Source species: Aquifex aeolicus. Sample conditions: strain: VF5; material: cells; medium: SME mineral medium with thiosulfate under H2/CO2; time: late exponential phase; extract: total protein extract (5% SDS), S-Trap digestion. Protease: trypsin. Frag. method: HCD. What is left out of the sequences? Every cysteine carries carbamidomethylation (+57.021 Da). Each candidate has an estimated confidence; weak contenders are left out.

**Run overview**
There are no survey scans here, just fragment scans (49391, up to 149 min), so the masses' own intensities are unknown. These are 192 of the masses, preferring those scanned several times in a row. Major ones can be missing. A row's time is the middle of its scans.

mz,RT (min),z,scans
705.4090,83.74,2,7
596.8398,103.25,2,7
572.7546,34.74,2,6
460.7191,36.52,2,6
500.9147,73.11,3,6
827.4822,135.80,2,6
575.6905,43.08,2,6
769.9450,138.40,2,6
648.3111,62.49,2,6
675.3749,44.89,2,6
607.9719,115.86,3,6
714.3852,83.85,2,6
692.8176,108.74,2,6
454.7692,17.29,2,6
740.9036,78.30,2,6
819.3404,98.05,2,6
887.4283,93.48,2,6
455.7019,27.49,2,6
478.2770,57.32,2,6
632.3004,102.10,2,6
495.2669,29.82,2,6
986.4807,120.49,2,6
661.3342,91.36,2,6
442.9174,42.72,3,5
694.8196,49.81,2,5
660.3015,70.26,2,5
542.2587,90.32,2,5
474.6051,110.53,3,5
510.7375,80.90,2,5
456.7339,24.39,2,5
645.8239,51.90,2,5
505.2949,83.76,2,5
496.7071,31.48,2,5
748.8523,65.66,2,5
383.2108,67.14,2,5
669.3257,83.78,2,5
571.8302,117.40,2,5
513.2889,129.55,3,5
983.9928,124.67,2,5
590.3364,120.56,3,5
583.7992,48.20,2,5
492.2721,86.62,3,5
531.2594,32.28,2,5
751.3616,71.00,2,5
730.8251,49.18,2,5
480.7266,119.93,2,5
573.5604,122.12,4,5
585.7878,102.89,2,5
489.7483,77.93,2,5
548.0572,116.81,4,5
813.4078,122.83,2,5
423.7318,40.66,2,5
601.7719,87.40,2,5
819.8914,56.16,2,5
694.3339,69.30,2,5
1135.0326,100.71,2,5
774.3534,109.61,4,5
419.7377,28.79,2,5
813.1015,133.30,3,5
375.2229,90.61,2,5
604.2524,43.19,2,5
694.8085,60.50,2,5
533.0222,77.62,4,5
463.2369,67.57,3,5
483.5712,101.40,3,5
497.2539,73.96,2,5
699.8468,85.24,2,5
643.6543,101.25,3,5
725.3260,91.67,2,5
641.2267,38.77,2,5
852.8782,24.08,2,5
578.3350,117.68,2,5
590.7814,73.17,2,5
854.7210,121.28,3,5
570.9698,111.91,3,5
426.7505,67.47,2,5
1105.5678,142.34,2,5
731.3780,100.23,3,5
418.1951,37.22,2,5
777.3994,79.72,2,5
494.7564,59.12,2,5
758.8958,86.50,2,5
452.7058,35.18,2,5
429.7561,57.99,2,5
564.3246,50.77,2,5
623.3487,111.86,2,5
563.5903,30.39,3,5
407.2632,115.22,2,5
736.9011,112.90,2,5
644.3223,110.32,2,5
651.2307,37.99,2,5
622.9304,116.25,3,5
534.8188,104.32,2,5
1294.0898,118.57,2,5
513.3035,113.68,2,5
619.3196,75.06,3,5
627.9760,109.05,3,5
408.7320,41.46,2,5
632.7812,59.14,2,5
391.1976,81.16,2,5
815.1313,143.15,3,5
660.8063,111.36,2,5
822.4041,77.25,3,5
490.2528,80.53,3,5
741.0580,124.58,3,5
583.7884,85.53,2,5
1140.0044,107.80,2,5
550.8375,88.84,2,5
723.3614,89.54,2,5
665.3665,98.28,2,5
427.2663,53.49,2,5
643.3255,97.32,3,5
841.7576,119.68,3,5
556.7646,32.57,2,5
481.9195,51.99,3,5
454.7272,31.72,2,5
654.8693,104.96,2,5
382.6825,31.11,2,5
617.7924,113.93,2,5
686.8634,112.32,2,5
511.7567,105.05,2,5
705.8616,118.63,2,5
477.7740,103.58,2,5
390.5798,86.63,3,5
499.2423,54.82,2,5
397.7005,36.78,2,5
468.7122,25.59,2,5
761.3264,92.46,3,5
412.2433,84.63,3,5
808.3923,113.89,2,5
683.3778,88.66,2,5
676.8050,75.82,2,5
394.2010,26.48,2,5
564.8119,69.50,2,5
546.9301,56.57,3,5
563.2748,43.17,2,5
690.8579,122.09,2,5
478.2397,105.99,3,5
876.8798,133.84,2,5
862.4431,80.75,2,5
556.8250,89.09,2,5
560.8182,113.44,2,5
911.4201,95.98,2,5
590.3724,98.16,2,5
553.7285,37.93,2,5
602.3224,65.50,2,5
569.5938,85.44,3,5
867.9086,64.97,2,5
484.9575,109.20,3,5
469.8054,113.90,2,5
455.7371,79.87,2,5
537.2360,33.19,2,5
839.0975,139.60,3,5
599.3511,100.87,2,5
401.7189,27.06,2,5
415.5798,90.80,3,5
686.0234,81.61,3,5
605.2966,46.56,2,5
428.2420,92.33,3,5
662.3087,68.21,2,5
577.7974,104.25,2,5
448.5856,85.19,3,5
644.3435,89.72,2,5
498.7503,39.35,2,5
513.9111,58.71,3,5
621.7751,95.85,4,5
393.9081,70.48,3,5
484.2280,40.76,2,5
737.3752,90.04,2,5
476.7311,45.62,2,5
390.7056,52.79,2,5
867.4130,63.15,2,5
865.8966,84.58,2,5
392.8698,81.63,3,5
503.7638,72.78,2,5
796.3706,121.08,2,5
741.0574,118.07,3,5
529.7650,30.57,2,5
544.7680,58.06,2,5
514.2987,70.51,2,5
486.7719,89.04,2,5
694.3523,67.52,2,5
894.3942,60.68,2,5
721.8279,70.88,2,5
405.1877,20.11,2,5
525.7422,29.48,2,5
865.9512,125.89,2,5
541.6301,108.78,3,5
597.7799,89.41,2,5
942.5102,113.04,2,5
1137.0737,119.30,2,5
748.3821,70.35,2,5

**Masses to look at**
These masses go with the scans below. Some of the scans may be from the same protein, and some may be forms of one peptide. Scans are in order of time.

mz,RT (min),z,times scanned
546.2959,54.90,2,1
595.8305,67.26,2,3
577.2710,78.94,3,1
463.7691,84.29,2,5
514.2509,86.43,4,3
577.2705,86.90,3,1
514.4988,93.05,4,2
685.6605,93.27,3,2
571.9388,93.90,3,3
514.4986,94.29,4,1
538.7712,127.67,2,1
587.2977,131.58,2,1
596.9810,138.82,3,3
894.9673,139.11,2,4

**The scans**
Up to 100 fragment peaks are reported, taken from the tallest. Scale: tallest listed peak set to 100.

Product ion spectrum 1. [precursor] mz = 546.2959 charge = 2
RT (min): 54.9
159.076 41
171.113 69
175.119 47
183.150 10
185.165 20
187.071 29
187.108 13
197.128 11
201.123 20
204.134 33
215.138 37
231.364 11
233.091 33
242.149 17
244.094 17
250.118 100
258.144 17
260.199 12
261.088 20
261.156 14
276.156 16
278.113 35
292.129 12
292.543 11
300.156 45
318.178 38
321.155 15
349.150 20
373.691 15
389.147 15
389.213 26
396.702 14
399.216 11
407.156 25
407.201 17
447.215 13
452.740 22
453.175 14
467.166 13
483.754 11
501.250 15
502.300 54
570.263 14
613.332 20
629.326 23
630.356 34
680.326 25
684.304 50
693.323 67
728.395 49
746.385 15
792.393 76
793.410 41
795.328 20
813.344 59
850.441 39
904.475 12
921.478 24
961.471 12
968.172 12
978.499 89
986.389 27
Top candidate: IGAGYQLANGK
Chance of being right: 0.99
Protein: Fructose-1,6-bisphosphate aldolase/phosphatase (fbp, O67659)
Peak assignments:
  171.113 b2
  187.108 y2-NH3
  204.134 y2
  242.149 b3
  292.129 int AGY
  318.178 y3
  349.150 int GYQ
  389.213 y4
  502.300 y5
  613.332 y6-NH3
  630.356 y6
  850.441 y8
  921.478 y9
  961.471 y10-NH3
  978.499 y10

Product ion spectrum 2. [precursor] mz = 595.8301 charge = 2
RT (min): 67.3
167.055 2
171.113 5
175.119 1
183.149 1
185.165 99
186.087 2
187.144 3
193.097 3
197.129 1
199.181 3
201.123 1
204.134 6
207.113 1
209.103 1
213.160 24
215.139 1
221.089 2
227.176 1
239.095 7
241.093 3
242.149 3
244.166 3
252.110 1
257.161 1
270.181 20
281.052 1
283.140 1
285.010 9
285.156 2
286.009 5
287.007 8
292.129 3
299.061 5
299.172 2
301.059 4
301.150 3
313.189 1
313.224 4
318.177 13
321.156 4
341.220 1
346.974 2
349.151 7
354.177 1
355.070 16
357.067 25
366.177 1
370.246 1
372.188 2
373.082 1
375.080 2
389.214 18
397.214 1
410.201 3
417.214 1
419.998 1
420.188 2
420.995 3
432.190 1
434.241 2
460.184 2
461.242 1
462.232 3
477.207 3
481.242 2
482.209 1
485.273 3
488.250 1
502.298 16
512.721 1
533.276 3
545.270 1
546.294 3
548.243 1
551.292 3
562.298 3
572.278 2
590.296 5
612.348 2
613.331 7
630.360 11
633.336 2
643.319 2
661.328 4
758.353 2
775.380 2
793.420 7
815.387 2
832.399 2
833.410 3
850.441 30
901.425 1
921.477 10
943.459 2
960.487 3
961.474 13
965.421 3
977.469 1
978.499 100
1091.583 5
Compared with scan 1, the neutral mass is about 99.07 Da heavier. Shared peaks include that scan's y2, y3, y4, y5, y6, y8, y9 and y10. Shifted by that mass: scan 1's b2 to 270.181 (b3 here), b3 to 341.220 (b4 here).
Top candidate: VIGAGYQLANGK
Chance of being right: 0.99
Protein: Fructose-1,6-bisphosphate aldolase/phosphatase (fbp, O67659)
Peak assignments:
  171.113 int IG
  185.165 a2
  186.087 int AN
  204.134 y2
  213.160 b2
  242.149 int QL
  270.181 b3
  292.129 int YQ
  299.172 int LAN
  301.150 y3-NH3
  313.189 int QLA
  313.224 a4
  318.177 y3
  341.220 b4
  349.151 int GYQ
  372.188 y4-NH3
  389.214 y4
  397.214 y7++
  417.214 y8-NH3++
  420.188 int AGYQ
  461.242 y9++
  462.232 int GYQL
  481.242 y10-NH3++
  485.273 y5-NH3
  502.298 y5
  546.294 y11++
  613.331 y6-NH3
  630.360 y6
  793.420 y7
  833.410 y8-NH3
  850.441 y8
  921.477 y9
  961.474 y10-NH3
  978.499 y10
  1091.583 y11

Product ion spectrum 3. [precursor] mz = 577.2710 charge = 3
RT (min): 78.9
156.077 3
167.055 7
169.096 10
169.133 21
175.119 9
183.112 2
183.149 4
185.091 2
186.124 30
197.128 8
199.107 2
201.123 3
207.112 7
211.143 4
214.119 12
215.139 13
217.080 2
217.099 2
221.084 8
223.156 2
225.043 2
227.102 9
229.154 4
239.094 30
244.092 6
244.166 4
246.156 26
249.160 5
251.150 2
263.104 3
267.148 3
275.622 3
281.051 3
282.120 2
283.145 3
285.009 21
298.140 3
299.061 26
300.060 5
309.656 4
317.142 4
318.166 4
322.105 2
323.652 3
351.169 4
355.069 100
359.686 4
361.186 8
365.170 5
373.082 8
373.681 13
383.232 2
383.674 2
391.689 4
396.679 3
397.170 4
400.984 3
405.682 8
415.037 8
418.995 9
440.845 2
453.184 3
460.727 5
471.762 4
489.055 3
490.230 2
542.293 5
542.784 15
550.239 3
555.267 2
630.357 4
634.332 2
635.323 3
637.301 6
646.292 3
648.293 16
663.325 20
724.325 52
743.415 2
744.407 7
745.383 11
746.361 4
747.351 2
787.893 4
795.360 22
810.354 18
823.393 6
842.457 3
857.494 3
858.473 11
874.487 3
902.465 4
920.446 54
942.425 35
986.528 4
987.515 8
Top candidate: GSHNGPLM[Oxidation]PVSFEDAR
Chance of being right: 0.99
Protein: Fructose-1,6-bisphosphate aldolase/phosphatase (fbp, O67659)
Peak assignments:
  175.119 y1
  246.156 y2
  275.622 b6++
  282.120 b3
  323.652 b7-NH3++
  361.186 y3
  396.679 b8-H2O++
  397.170 b8-NH3++
  405.682 b8++
  453.184 b5
  460.727 y8++
  490.230 y4
  550.239 b6
  635.323 a7
  637.301 y5
  646.292 b7-NH3
  663.325 b7
  724.325 y6
  746.361 b8-CH4SO
  810.354 b8
  823.393 y7
  920.446 y8

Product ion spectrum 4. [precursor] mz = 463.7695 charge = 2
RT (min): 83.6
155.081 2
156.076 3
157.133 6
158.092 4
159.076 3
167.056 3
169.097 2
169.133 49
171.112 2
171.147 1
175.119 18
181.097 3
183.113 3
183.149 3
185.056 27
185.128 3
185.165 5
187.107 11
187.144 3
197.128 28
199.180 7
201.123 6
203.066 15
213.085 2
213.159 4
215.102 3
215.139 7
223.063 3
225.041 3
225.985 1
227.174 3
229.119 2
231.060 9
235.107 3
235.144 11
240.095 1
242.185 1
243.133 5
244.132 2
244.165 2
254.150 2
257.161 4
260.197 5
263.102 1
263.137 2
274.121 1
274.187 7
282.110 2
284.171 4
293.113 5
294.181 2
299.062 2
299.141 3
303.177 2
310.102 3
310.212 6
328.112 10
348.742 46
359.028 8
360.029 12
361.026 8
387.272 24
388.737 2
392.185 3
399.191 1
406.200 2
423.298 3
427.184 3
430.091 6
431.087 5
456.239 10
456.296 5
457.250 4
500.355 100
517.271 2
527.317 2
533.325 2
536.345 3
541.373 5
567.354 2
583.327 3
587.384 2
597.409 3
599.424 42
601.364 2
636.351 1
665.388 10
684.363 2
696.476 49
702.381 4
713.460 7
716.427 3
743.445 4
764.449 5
Top candidate: DDPVLIVR
Chance of being right: 0.99
Protein: Fructose-1,6-bisphosphate aldolase/phosphatase (fbp, O67659)
Peak assignments:
  158.092 y1-NH3
  169.133 int PV-CO
  175.119 y1
  185.165 int VL-CO
  197.128 int PV
  199.180 int LI-CO
  203.066 a2
  213.085 int DP
  213.159 int VL
  227.174 int LI
  231.060 b2
  257.161 y2-NH3
  274.187 y2
  310.102 b3-H2O
  310.212 int PVL
  328.112 b3
  348.742 y6++
  387.272 y3
  423.298 int PVLI
  427.184 b4
  500.355 y4
  599.424 y5
  696.476 y6

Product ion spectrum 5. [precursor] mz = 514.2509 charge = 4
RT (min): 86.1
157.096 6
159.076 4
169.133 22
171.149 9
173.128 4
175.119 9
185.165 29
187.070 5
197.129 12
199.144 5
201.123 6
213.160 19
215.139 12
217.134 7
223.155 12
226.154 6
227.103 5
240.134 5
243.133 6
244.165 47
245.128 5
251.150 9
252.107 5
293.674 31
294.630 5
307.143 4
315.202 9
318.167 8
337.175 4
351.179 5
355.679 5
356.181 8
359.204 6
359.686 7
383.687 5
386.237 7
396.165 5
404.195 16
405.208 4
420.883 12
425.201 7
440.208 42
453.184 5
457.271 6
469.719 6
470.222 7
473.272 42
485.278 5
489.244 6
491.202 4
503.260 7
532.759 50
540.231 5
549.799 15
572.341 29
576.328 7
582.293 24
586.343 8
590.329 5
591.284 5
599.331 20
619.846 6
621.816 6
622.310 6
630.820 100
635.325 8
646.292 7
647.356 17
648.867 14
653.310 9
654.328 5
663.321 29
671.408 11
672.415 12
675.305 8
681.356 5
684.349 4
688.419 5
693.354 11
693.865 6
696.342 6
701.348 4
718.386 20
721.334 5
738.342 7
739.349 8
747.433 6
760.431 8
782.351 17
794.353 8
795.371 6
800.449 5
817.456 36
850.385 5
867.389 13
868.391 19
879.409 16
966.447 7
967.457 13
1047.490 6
Against scan 3, the neutral mass is about 324.18 Da heavier. The peaks in common include scan 3's b5, b7 and y1.
Top candidate: GSHNGPLMPVSFEDARPSR
Chance of being right: 0.99
Protein: Fructose-1,6-bisphosphate aldolase/phosphatase (fbp, O67659)
Peak assignments:
  175.119 y1
  293.674 y5++
  359.204 y3
  396.165 b4
  420.883 y11+++
  453.184 b5
  489.244 y8++
  532.759 y9++
  582.293 y10++
  586.343 y5
  621.816 y11-H2O++
  622.310 y11-NH3++
  630.820 y11++
  635.325 a7
  646.292 b7-NH3
  663.321 b7
  684.349 y6-NH3
  696.342 y12++
  1047.490 y9-NH3
Likely interfering peptide: FKEEGFEVVSAAPK (3+), giving y2 244.165, y3 315.202, y4 386.237, y5 473.272, y6 572.341, y7 671.408, b6 738.342, y8 800.449, b7 867.389

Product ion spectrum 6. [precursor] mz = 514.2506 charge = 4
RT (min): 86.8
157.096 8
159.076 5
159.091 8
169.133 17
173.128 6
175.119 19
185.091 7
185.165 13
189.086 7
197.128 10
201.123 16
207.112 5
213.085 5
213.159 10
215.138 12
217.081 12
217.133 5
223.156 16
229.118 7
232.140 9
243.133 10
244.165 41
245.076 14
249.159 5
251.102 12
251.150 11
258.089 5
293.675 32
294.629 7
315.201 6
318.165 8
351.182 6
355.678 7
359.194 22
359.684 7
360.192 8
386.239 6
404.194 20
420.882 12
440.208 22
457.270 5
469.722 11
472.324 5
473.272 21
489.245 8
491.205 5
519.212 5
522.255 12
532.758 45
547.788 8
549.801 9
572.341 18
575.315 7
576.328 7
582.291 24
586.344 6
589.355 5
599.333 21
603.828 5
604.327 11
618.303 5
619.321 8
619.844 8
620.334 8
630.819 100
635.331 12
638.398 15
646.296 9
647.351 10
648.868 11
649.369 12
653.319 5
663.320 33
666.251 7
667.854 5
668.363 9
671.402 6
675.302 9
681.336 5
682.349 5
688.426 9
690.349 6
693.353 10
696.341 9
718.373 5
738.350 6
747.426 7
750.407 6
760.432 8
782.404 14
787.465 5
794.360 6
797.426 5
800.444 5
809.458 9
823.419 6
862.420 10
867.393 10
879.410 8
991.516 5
The same precursor as scan 5. Recurring here: scan 5's y5, y5++, y8++, y9++, y10++, y11++, y11+++ and y12++.
Top candidate: GSHNGPLMPVSFEDARPSR
Chance of being right: 0.90
Protein: Fructose-1,6-bisphosphate aldolase/phosphatase (fbp, O67659)
Peak assignments:
  175.119 y1
  293.675 y5++
  420.882 y11+++
  489.245 y8++
  532.758 y9++
  582.291 y10++
  586.344 y5
  630.819 y11++
  646.296 b7-NH3
  663.320 b7
  675.302 int PVSFED
  696.341 y12++
  794.360 b8

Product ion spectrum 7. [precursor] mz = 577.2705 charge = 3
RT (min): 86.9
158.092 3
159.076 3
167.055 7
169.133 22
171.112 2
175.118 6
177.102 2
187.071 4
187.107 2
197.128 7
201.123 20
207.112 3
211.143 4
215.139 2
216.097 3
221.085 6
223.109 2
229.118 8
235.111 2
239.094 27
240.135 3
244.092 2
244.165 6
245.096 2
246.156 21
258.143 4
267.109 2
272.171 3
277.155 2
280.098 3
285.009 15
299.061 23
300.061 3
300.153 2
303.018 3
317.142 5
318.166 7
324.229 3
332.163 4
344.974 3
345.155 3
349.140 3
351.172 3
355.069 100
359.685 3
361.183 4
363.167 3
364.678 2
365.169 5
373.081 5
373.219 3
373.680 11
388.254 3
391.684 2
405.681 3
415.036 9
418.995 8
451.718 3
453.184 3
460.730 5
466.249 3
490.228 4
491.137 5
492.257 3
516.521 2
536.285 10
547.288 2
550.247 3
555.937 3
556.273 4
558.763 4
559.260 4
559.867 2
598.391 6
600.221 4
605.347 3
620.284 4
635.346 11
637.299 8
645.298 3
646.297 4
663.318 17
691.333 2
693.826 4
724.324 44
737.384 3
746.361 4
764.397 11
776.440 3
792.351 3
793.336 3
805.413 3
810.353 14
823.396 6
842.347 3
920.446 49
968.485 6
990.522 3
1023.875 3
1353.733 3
The same precursor as scan 3, but 8 min later. Recurring here: scan 3's y2, y3, y4, y5, y6, y7, y8 and y8++.
Top candidate: GSHNGPLM[Oxidation]PVSFEDAR
Chance of being right: 0.99
Protein: Fructose-1,6-bisphosphate aldolase/phosphatase (fbp, O67659)
Peak assignments:
  158.092 y1-NH3
  175.118 y1
  246.156 y2
  267.109 b6-NH3++
  332.163 b7++
  361.183 y3
  405.681 b8++
  451.718 y8-H2O++
  453.184 b5
  460.730 y8++
  490.228 y4
  555.937 precursor-CH4SO+++
  556.273 precursor-CH4SO+++ iso1
  637.299 y5
  646.297 b7-NH3
  663.318 b7
  724.324 y6
  746.361 b8-CH4SO
  792.351 b8-H2O
  793.336 b8-NH3
  810.353 b8
  823.396 y7
  920.446 y8

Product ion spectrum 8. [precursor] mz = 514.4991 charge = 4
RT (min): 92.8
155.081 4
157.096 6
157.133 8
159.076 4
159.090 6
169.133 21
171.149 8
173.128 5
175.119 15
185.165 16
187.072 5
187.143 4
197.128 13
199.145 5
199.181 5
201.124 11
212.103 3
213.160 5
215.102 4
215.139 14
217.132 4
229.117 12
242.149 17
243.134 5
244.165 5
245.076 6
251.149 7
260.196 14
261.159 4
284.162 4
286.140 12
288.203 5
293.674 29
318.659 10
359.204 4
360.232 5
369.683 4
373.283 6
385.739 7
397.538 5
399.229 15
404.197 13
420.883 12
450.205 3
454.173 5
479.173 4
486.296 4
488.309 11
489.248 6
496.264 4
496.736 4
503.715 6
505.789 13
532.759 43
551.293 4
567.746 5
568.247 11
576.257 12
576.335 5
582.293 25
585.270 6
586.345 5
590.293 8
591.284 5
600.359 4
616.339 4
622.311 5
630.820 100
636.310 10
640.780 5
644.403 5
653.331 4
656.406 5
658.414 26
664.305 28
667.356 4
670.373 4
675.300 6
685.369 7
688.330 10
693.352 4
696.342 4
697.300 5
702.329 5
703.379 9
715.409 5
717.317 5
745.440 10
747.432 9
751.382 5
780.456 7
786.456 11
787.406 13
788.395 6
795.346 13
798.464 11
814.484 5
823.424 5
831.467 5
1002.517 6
Compared with scan 5, this peptide measures about 0.99 Da heavier. Recurring here: scan 5's y5, y5++, y8++, y9++, y10++, y11++, y11+++ and y12++. Moved by the same mass: scan 5's b5 to 454.173, b7 to 664.305.
Top candidate: GSHN[Deamidated]GPLMPVSFEDARPSR
Chance of being right: 0.95
Protein: Fructose-1,6-bisphosphate aldolase/phosphatase (fbp, O67659)
Peak assignments:
  175.119 y1
  284.162 int PVS
  293.674 y5++
  359.204 y3
  420.883 y11+++
  454.173 b5
  489.248 y8++
  532.759 y9++
  582.293 y10++
  586.345 y5
  622.311 y11-NH3++
  630.820 y11++
  636.310 a7
  664.305 b7
  675.300 int PVSFED
  696.342 y12++
  795.346 b8

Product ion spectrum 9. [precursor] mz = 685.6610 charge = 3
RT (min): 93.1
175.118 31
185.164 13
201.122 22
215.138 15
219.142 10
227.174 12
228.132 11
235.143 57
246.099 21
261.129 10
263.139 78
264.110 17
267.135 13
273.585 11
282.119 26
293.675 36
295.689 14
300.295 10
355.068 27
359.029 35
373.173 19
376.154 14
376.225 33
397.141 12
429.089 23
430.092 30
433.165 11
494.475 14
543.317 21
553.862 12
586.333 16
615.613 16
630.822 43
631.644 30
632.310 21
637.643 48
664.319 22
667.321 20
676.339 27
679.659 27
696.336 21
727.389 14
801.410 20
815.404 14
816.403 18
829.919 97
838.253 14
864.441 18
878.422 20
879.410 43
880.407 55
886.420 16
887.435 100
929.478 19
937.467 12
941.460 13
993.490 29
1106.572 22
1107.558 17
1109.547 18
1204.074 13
Same neutral mass as scan 8, at another charge and at about the same time. Recurring here: scan 8's y1, y5, y5++, y11++ and y12++.
Top candidate: GSHN[Deamidated]GPLMPVSFEDARPSR
Chance of being right: 0.85
Protein: Fructose-1,6-bisphosphate aldolase/phosphatase (fbp, O67659)
Peak assignments:
  175.118 y1
  264.110 b3-H2O
  282.119 b3
  293.675 y5++
  397.141 b4
  586.333 y5
  630.822 y11++
  637.643 y17+++
  679.659 precursor-H2O+++
  696.336 y12++
  801.410 y14++
  829.919 y15++
  878.422 y16-H2O++
  887.435 y16++

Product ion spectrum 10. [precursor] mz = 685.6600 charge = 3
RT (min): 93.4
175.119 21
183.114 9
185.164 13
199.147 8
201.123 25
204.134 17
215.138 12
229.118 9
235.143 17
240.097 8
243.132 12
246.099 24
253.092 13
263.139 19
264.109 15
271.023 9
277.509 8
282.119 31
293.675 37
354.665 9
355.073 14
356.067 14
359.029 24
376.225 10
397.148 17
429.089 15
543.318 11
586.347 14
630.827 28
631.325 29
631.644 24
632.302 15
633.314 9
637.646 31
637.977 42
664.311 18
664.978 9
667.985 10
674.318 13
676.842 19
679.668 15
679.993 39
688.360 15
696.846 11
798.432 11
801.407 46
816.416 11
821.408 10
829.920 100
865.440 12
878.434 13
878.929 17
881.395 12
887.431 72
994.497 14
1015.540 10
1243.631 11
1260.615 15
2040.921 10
Same precursor as scan 9 and at about the same time. The peaks in common include that scan's y1, y5, y5++, y11++, y14++, y15++, y16++ and y17+++.
Top candidate: GSHN[Deamidated]GPLMPVSFEDARPSR
Chance of being right: 0.90
Protein: Fructose-1,6-bisphosphate aldolase/phosphatase (fbp, O67659)
Peak assignments:
  175.119 y1
  253.092 int HN[Deamidated]
  264.109 b3-H2O
  282.119 b3
  293.675 y5++
  397.148 b4
  586.347 y5
  630.827 y11++
  631.325 y11++ iso1
  637.646 y17+++
  637.977 y17+++ iso1
  664.311 b7
  679.668 precursor-H2O+++
  679.993 precursor-NH3+++
  801.407 y14++
  821.408 y15-NH3++
  829.920 y15++
  878.434 y16-H2O++
  878.929 y16-NH3++
  887.431 y16++

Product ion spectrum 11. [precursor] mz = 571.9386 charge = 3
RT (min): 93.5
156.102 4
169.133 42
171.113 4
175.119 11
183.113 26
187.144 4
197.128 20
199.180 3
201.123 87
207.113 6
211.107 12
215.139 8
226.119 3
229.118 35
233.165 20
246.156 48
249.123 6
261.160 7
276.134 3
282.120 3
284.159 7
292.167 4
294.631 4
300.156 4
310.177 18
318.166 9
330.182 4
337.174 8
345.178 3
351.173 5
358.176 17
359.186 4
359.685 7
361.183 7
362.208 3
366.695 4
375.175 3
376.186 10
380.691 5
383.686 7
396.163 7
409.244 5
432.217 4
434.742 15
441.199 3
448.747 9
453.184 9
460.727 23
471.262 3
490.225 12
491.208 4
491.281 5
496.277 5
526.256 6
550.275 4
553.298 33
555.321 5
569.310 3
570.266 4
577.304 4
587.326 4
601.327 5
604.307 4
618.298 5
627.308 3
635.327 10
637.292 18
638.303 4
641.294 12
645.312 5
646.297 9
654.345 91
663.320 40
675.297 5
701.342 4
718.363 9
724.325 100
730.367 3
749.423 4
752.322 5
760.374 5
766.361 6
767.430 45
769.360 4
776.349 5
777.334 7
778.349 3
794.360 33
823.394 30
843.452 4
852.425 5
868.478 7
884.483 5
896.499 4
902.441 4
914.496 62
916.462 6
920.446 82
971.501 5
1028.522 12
Compared with scan 7, the neutral mass is about 16.00 Da lighter. The peaks in common include scan 7's y2, y3, y4, y5, y6, y7, y8 and y8++. Shifted by that mass: scan 7's b8 to 794.360.
Top candidate: GSHNGPLMPVSFEDAR
Chance of being right: 0.99
Protein: Fructose-1,6-bisphosphate aldolase/phosphatase (fbp, O67659)
Peak assignments:
  175.119 y1
  246.156 y2
  282.120 b3
  284.159 int PVS
  361.183 y3
  396.163 b4
  453.184 b5
  460.727 y8++
  490.225 y4
  635.327 a7
  637.292 y5
  645.312 b7-H2O
  646.297 b7-NH3
  663.320 b7
  675.297 int PVSFED
  724.325 y6
  766.361 a8
  776.349 b8-H2O
  777.334 b8-NH3
  794.360 b8
  823.394 y7
  902.441 y8-H2O
  920.446 y8

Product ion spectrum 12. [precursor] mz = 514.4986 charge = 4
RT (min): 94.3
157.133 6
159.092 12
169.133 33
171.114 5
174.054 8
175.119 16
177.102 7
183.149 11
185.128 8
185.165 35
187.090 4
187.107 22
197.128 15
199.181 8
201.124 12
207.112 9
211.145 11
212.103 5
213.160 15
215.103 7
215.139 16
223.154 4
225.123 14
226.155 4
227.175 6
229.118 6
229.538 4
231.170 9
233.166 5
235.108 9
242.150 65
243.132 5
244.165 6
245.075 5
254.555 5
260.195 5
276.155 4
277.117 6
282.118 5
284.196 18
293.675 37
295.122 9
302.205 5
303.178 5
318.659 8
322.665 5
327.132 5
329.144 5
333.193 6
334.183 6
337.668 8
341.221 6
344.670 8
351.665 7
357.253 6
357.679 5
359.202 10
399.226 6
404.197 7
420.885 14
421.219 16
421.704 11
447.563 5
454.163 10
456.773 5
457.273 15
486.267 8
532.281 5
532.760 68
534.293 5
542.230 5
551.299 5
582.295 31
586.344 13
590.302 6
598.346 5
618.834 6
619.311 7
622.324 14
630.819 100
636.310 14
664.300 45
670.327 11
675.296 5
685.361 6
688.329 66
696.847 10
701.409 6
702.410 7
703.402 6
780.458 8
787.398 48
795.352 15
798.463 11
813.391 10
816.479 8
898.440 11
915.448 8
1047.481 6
The same precursor as scan 8. Recurring here: that scan's y1, y3, y5, y5++, y9++, y10++, y11++ and y11+++.
Top candidate: GSHN[Deamidated]GPLMPVSFEDARPSR
Chance of being right: 0.95
Protein: Fructose-1,6-bisphosphate aldolase/phosphatase (fbp, O67659)
Peak assignments:
  175.119 y1
  282.118 b3
  293.675 y5++
  359.202 y3
  420.885 y11+++
  421.219 y11+++ iso1
  454.163 b5
  532.760 y9++
  582.295 y10++
  586.344 y5
  630.819 y11++
  636.310 a7
  664.300 b7
  675.296 int PVSFED
  795.352 b8
  813.391 y7-NH3
  1047.481 y9-NH3

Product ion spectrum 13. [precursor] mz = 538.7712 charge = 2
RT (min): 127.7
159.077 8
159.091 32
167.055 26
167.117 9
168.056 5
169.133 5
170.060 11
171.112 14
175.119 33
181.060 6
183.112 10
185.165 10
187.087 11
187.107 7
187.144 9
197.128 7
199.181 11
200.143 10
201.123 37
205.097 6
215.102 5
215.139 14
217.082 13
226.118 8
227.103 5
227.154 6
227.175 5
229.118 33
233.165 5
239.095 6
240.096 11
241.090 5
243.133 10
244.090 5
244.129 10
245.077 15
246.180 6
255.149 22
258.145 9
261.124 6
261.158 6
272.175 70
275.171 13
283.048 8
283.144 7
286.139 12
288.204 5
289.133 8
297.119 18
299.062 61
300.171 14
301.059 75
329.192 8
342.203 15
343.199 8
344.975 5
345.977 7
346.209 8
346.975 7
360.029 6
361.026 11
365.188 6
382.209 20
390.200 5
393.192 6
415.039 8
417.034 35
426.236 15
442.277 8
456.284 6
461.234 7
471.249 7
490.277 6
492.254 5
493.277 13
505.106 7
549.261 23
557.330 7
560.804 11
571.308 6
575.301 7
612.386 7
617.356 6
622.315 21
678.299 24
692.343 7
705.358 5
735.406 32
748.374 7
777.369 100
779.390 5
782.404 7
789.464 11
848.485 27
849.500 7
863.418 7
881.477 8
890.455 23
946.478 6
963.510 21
Top candidate: WIVEGWMR
Chance of being right: 0.99
Protein: Fructose-1,6-bisphosphate aldolase/phosphatase (fbp, O67659)
Peak assignments:
  159.091 immonium W
  175.119 y1
  272.175 a2
  286.139 int VEG
  289.133 y2-NH3
  300.171 b2
  342.203 int IVE
  549.261 y4
  678.299 y5
  777.369 y6
  890.455 y7

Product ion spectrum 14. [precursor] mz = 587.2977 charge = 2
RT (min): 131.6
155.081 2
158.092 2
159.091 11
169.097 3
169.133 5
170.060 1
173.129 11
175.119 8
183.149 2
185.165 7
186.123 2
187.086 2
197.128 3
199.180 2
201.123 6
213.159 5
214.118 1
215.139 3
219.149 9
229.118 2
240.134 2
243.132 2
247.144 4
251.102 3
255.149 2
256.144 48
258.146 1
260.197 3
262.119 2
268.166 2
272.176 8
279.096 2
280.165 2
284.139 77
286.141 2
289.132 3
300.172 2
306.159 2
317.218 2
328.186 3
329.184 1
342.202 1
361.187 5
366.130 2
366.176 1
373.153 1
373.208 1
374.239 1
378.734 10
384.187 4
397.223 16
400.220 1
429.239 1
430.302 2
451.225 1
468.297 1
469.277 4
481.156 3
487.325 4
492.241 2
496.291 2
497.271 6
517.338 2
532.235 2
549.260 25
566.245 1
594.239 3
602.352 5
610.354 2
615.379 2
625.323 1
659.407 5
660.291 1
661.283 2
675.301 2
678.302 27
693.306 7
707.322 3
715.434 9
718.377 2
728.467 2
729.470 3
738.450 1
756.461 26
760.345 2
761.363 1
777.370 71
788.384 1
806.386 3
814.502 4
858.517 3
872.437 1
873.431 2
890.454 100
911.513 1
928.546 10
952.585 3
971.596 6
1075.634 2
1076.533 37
Compared with scan 13, the neutral mass is about 97.05 Da heavier. The peaks in common include that scan's y1, y4, y5, y6 and y7. Shifted by that mass: that scan's b2 to 397.223 (b3 here).
Top candidate: PWIVEGWMR
Chance of being right: 0.99
Protein: Fructose-1,6-bisphosphate aldolase/phosphatase (fbp, O67659)
Peak assignments:
  158.092 y1-NH3
  159.091 immonium W
  175.119 y1
  185.165 int IV-CO
  201.123 int VE-CO
  213.159 int IV
  229.118 int VE
  256.144 a2
  272.176 int WI-CO
  284.139 b2
  286.141 int VEG
  289.132 y2-NH3
  300.172 int WI
  306.159 y2
  342.202 int IVE
  373.153 int EGW
  397.223 b3
  468.297 a4
  492.241 y3
  496.291 b4
  532.235 y4-NH3
  549.260 y4
  660.291 y5-H2O
  678.302 y5
  760.345 y6-NH3
  777.370 y6
  872.437 y7-H2O
  873.431 y7-NH3
  890.454 y7
  1076.533 y8

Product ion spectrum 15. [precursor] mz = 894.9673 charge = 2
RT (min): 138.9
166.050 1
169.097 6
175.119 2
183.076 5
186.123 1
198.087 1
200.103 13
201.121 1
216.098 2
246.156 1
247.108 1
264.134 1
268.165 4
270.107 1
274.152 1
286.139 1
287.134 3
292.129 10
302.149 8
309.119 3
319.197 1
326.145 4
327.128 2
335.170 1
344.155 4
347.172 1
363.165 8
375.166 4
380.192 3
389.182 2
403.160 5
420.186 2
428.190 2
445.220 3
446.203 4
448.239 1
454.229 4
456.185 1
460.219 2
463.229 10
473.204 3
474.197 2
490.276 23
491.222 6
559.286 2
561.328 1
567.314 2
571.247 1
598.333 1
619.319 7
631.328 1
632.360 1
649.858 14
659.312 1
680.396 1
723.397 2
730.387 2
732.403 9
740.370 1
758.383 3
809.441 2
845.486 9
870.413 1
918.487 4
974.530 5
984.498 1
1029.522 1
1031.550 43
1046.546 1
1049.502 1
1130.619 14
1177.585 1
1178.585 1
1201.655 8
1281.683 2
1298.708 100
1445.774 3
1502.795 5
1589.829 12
Top candidate: AQSGFPAVGEILEPFAR
Chance of being right: 0.99
Protein: Fructose-1,6-bisphosphate aldolase/phosphatase (fbp, O67659)
Peak assignments:
  169.097 int PA
  175.119 y1
  183.076 b2-NH3
  198.087 int QS-H2O
  200.103 b2
  216.098 int QS
  246.156 y2
  268.165 int PAV
  270.107 b3-NH3
  286.139 int VGE
  287.134 b3
  292.129 int SGF
  302.149 int GFP
  326.145 b4-H2O
  327.128 b4-NH3
  344.155 b4
  389.182 int SGFP
  420.186 int QSGF
  454.229 int PAVGE
  463.229 a5
  474.197 b5-NH3
  490.276 y4
  491.222 b5
  567.314 int PAVGEI
  571.247 b6-NH3
  619.319 y5
  649.858 y12++
  659.312 b7
  723.397 y13++
  730.387 a8
  732.403 y6
  740.370 b8-H2O
  758.383 b8
  845.486 y7
  974.530 y8
  1031.550 y9
  1130.619 y10
  1201.655 y11
  1281.683 y12-NH3
  1298.708 y12
  1445.774 y13
  1502.795 y14
  1589.829 y15

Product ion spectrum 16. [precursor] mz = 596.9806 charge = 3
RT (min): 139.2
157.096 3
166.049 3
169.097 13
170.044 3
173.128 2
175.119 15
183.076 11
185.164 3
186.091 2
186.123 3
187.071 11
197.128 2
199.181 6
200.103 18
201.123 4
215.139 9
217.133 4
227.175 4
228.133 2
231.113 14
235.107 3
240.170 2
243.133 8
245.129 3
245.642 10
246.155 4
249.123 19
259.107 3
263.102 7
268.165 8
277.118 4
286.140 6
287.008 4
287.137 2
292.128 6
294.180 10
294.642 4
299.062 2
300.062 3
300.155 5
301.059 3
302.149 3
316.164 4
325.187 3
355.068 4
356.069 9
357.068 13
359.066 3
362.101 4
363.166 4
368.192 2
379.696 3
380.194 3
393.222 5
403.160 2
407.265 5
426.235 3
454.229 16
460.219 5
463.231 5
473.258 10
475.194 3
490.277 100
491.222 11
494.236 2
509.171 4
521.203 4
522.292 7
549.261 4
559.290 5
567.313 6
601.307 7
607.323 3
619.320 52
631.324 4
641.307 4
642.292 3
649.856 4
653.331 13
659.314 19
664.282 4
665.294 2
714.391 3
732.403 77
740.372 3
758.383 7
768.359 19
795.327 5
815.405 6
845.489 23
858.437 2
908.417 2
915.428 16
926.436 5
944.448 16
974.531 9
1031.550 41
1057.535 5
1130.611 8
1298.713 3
The same neutral mass as scan 15, in a different charge state and at about the same time. Recurring here: scan 15's y5, y6, y7, y8, y9, y10, y12 and y12++.
Top candidate: AQSGFPAVGEILEPFAR
Chance of being right: 0.99
Protein: Fructose-1,6-bisphosphate aldolase/phosphatase (fbp, O67659)
Peak assignments:
  157.096 int VG
  169.097 int PA
  175.119 y1
  183.076 b2-NH3
  187.071 int GE
  199.181 int IL-CO
  200.103 b2
  215.139 int EI-CO
  217.133 int FP-CO
  227.175 int IL
  228.133 int AVG
  243.133 int EI
  245.129 int FP
  245.642 y4++
  246.155 y2
  268.165 int PAV
  286.140 int VGE
  287.137 b3
  292.128 int SGF
  300.155 int GEI
  302.149 int GFP
  316.164 int FPA
  325.187 int PAVG
  393.222 y3
  454.229 int PAVGE
  463.231 a5
  490.277 y4
  491.222 b5
  567.313 int PAVGEI
  601.307 y5-H2O
  619.320 y5
  631.324 a7
  641.307 b7-H2O
  642.292 b7-NH3
  649.856 y12++
  659.314 b7
  714.391 y6-H2O
  732.403 y6
  740.372 b8-H2O
  758.383 b8
  815.405 b9
  845.489 y7
  926.436 b10-H2O
  944.448 b10
  974.531 y8
  1031.550 y9
  1057.535 b11
  1130.611 y10
  1298.713 y12

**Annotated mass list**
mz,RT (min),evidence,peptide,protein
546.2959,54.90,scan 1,IGAGYQLANGK,fbp
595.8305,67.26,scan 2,VIGAGYQLANGK,fbp
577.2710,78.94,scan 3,GSHNGPLM[Oxidation]PVSFEDAR,fbp
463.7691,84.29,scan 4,DDPVLIVR,fbp
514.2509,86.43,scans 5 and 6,GSHNGPLMPVSFEDARPSR,fbp
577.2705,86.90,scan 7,GSHNGPLM[Oxidation]PVSFEDAR,fbp
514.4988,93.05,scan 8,GSHN[Deamidated]GPLMPVSFEDARPSR,fbp
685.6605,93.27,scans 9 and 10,GSHN[Deamidated]GPLMPVSFEDARPSR,fbp
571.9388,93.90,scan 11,GSHNGPLMPVSFEDAR,fbp
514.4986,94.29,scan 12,GSHN[Deamidated]GPLMPVSFEDARPSR,fbp
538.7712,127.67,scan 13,WIVEGWMR,fbp
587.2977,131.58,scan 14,PWIVEGWMR,fbp
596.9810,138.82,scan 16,AQSGFPAVGEILEPFAR,fbp
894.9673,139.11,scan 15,AQSGFPAVGEILEPFAR,fbp

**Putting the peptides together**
- Scans 1, 2, 3, 4, 5, 6, 7, 8, 9, 10, 11, 12, 13, 14, 15 and 16: 8 peptides of Fructose-1,6-bisphosphate aldolase/phosphatase (fbp, O67659). These scans cover residues 232-284 and 291-302 of its 381 residues.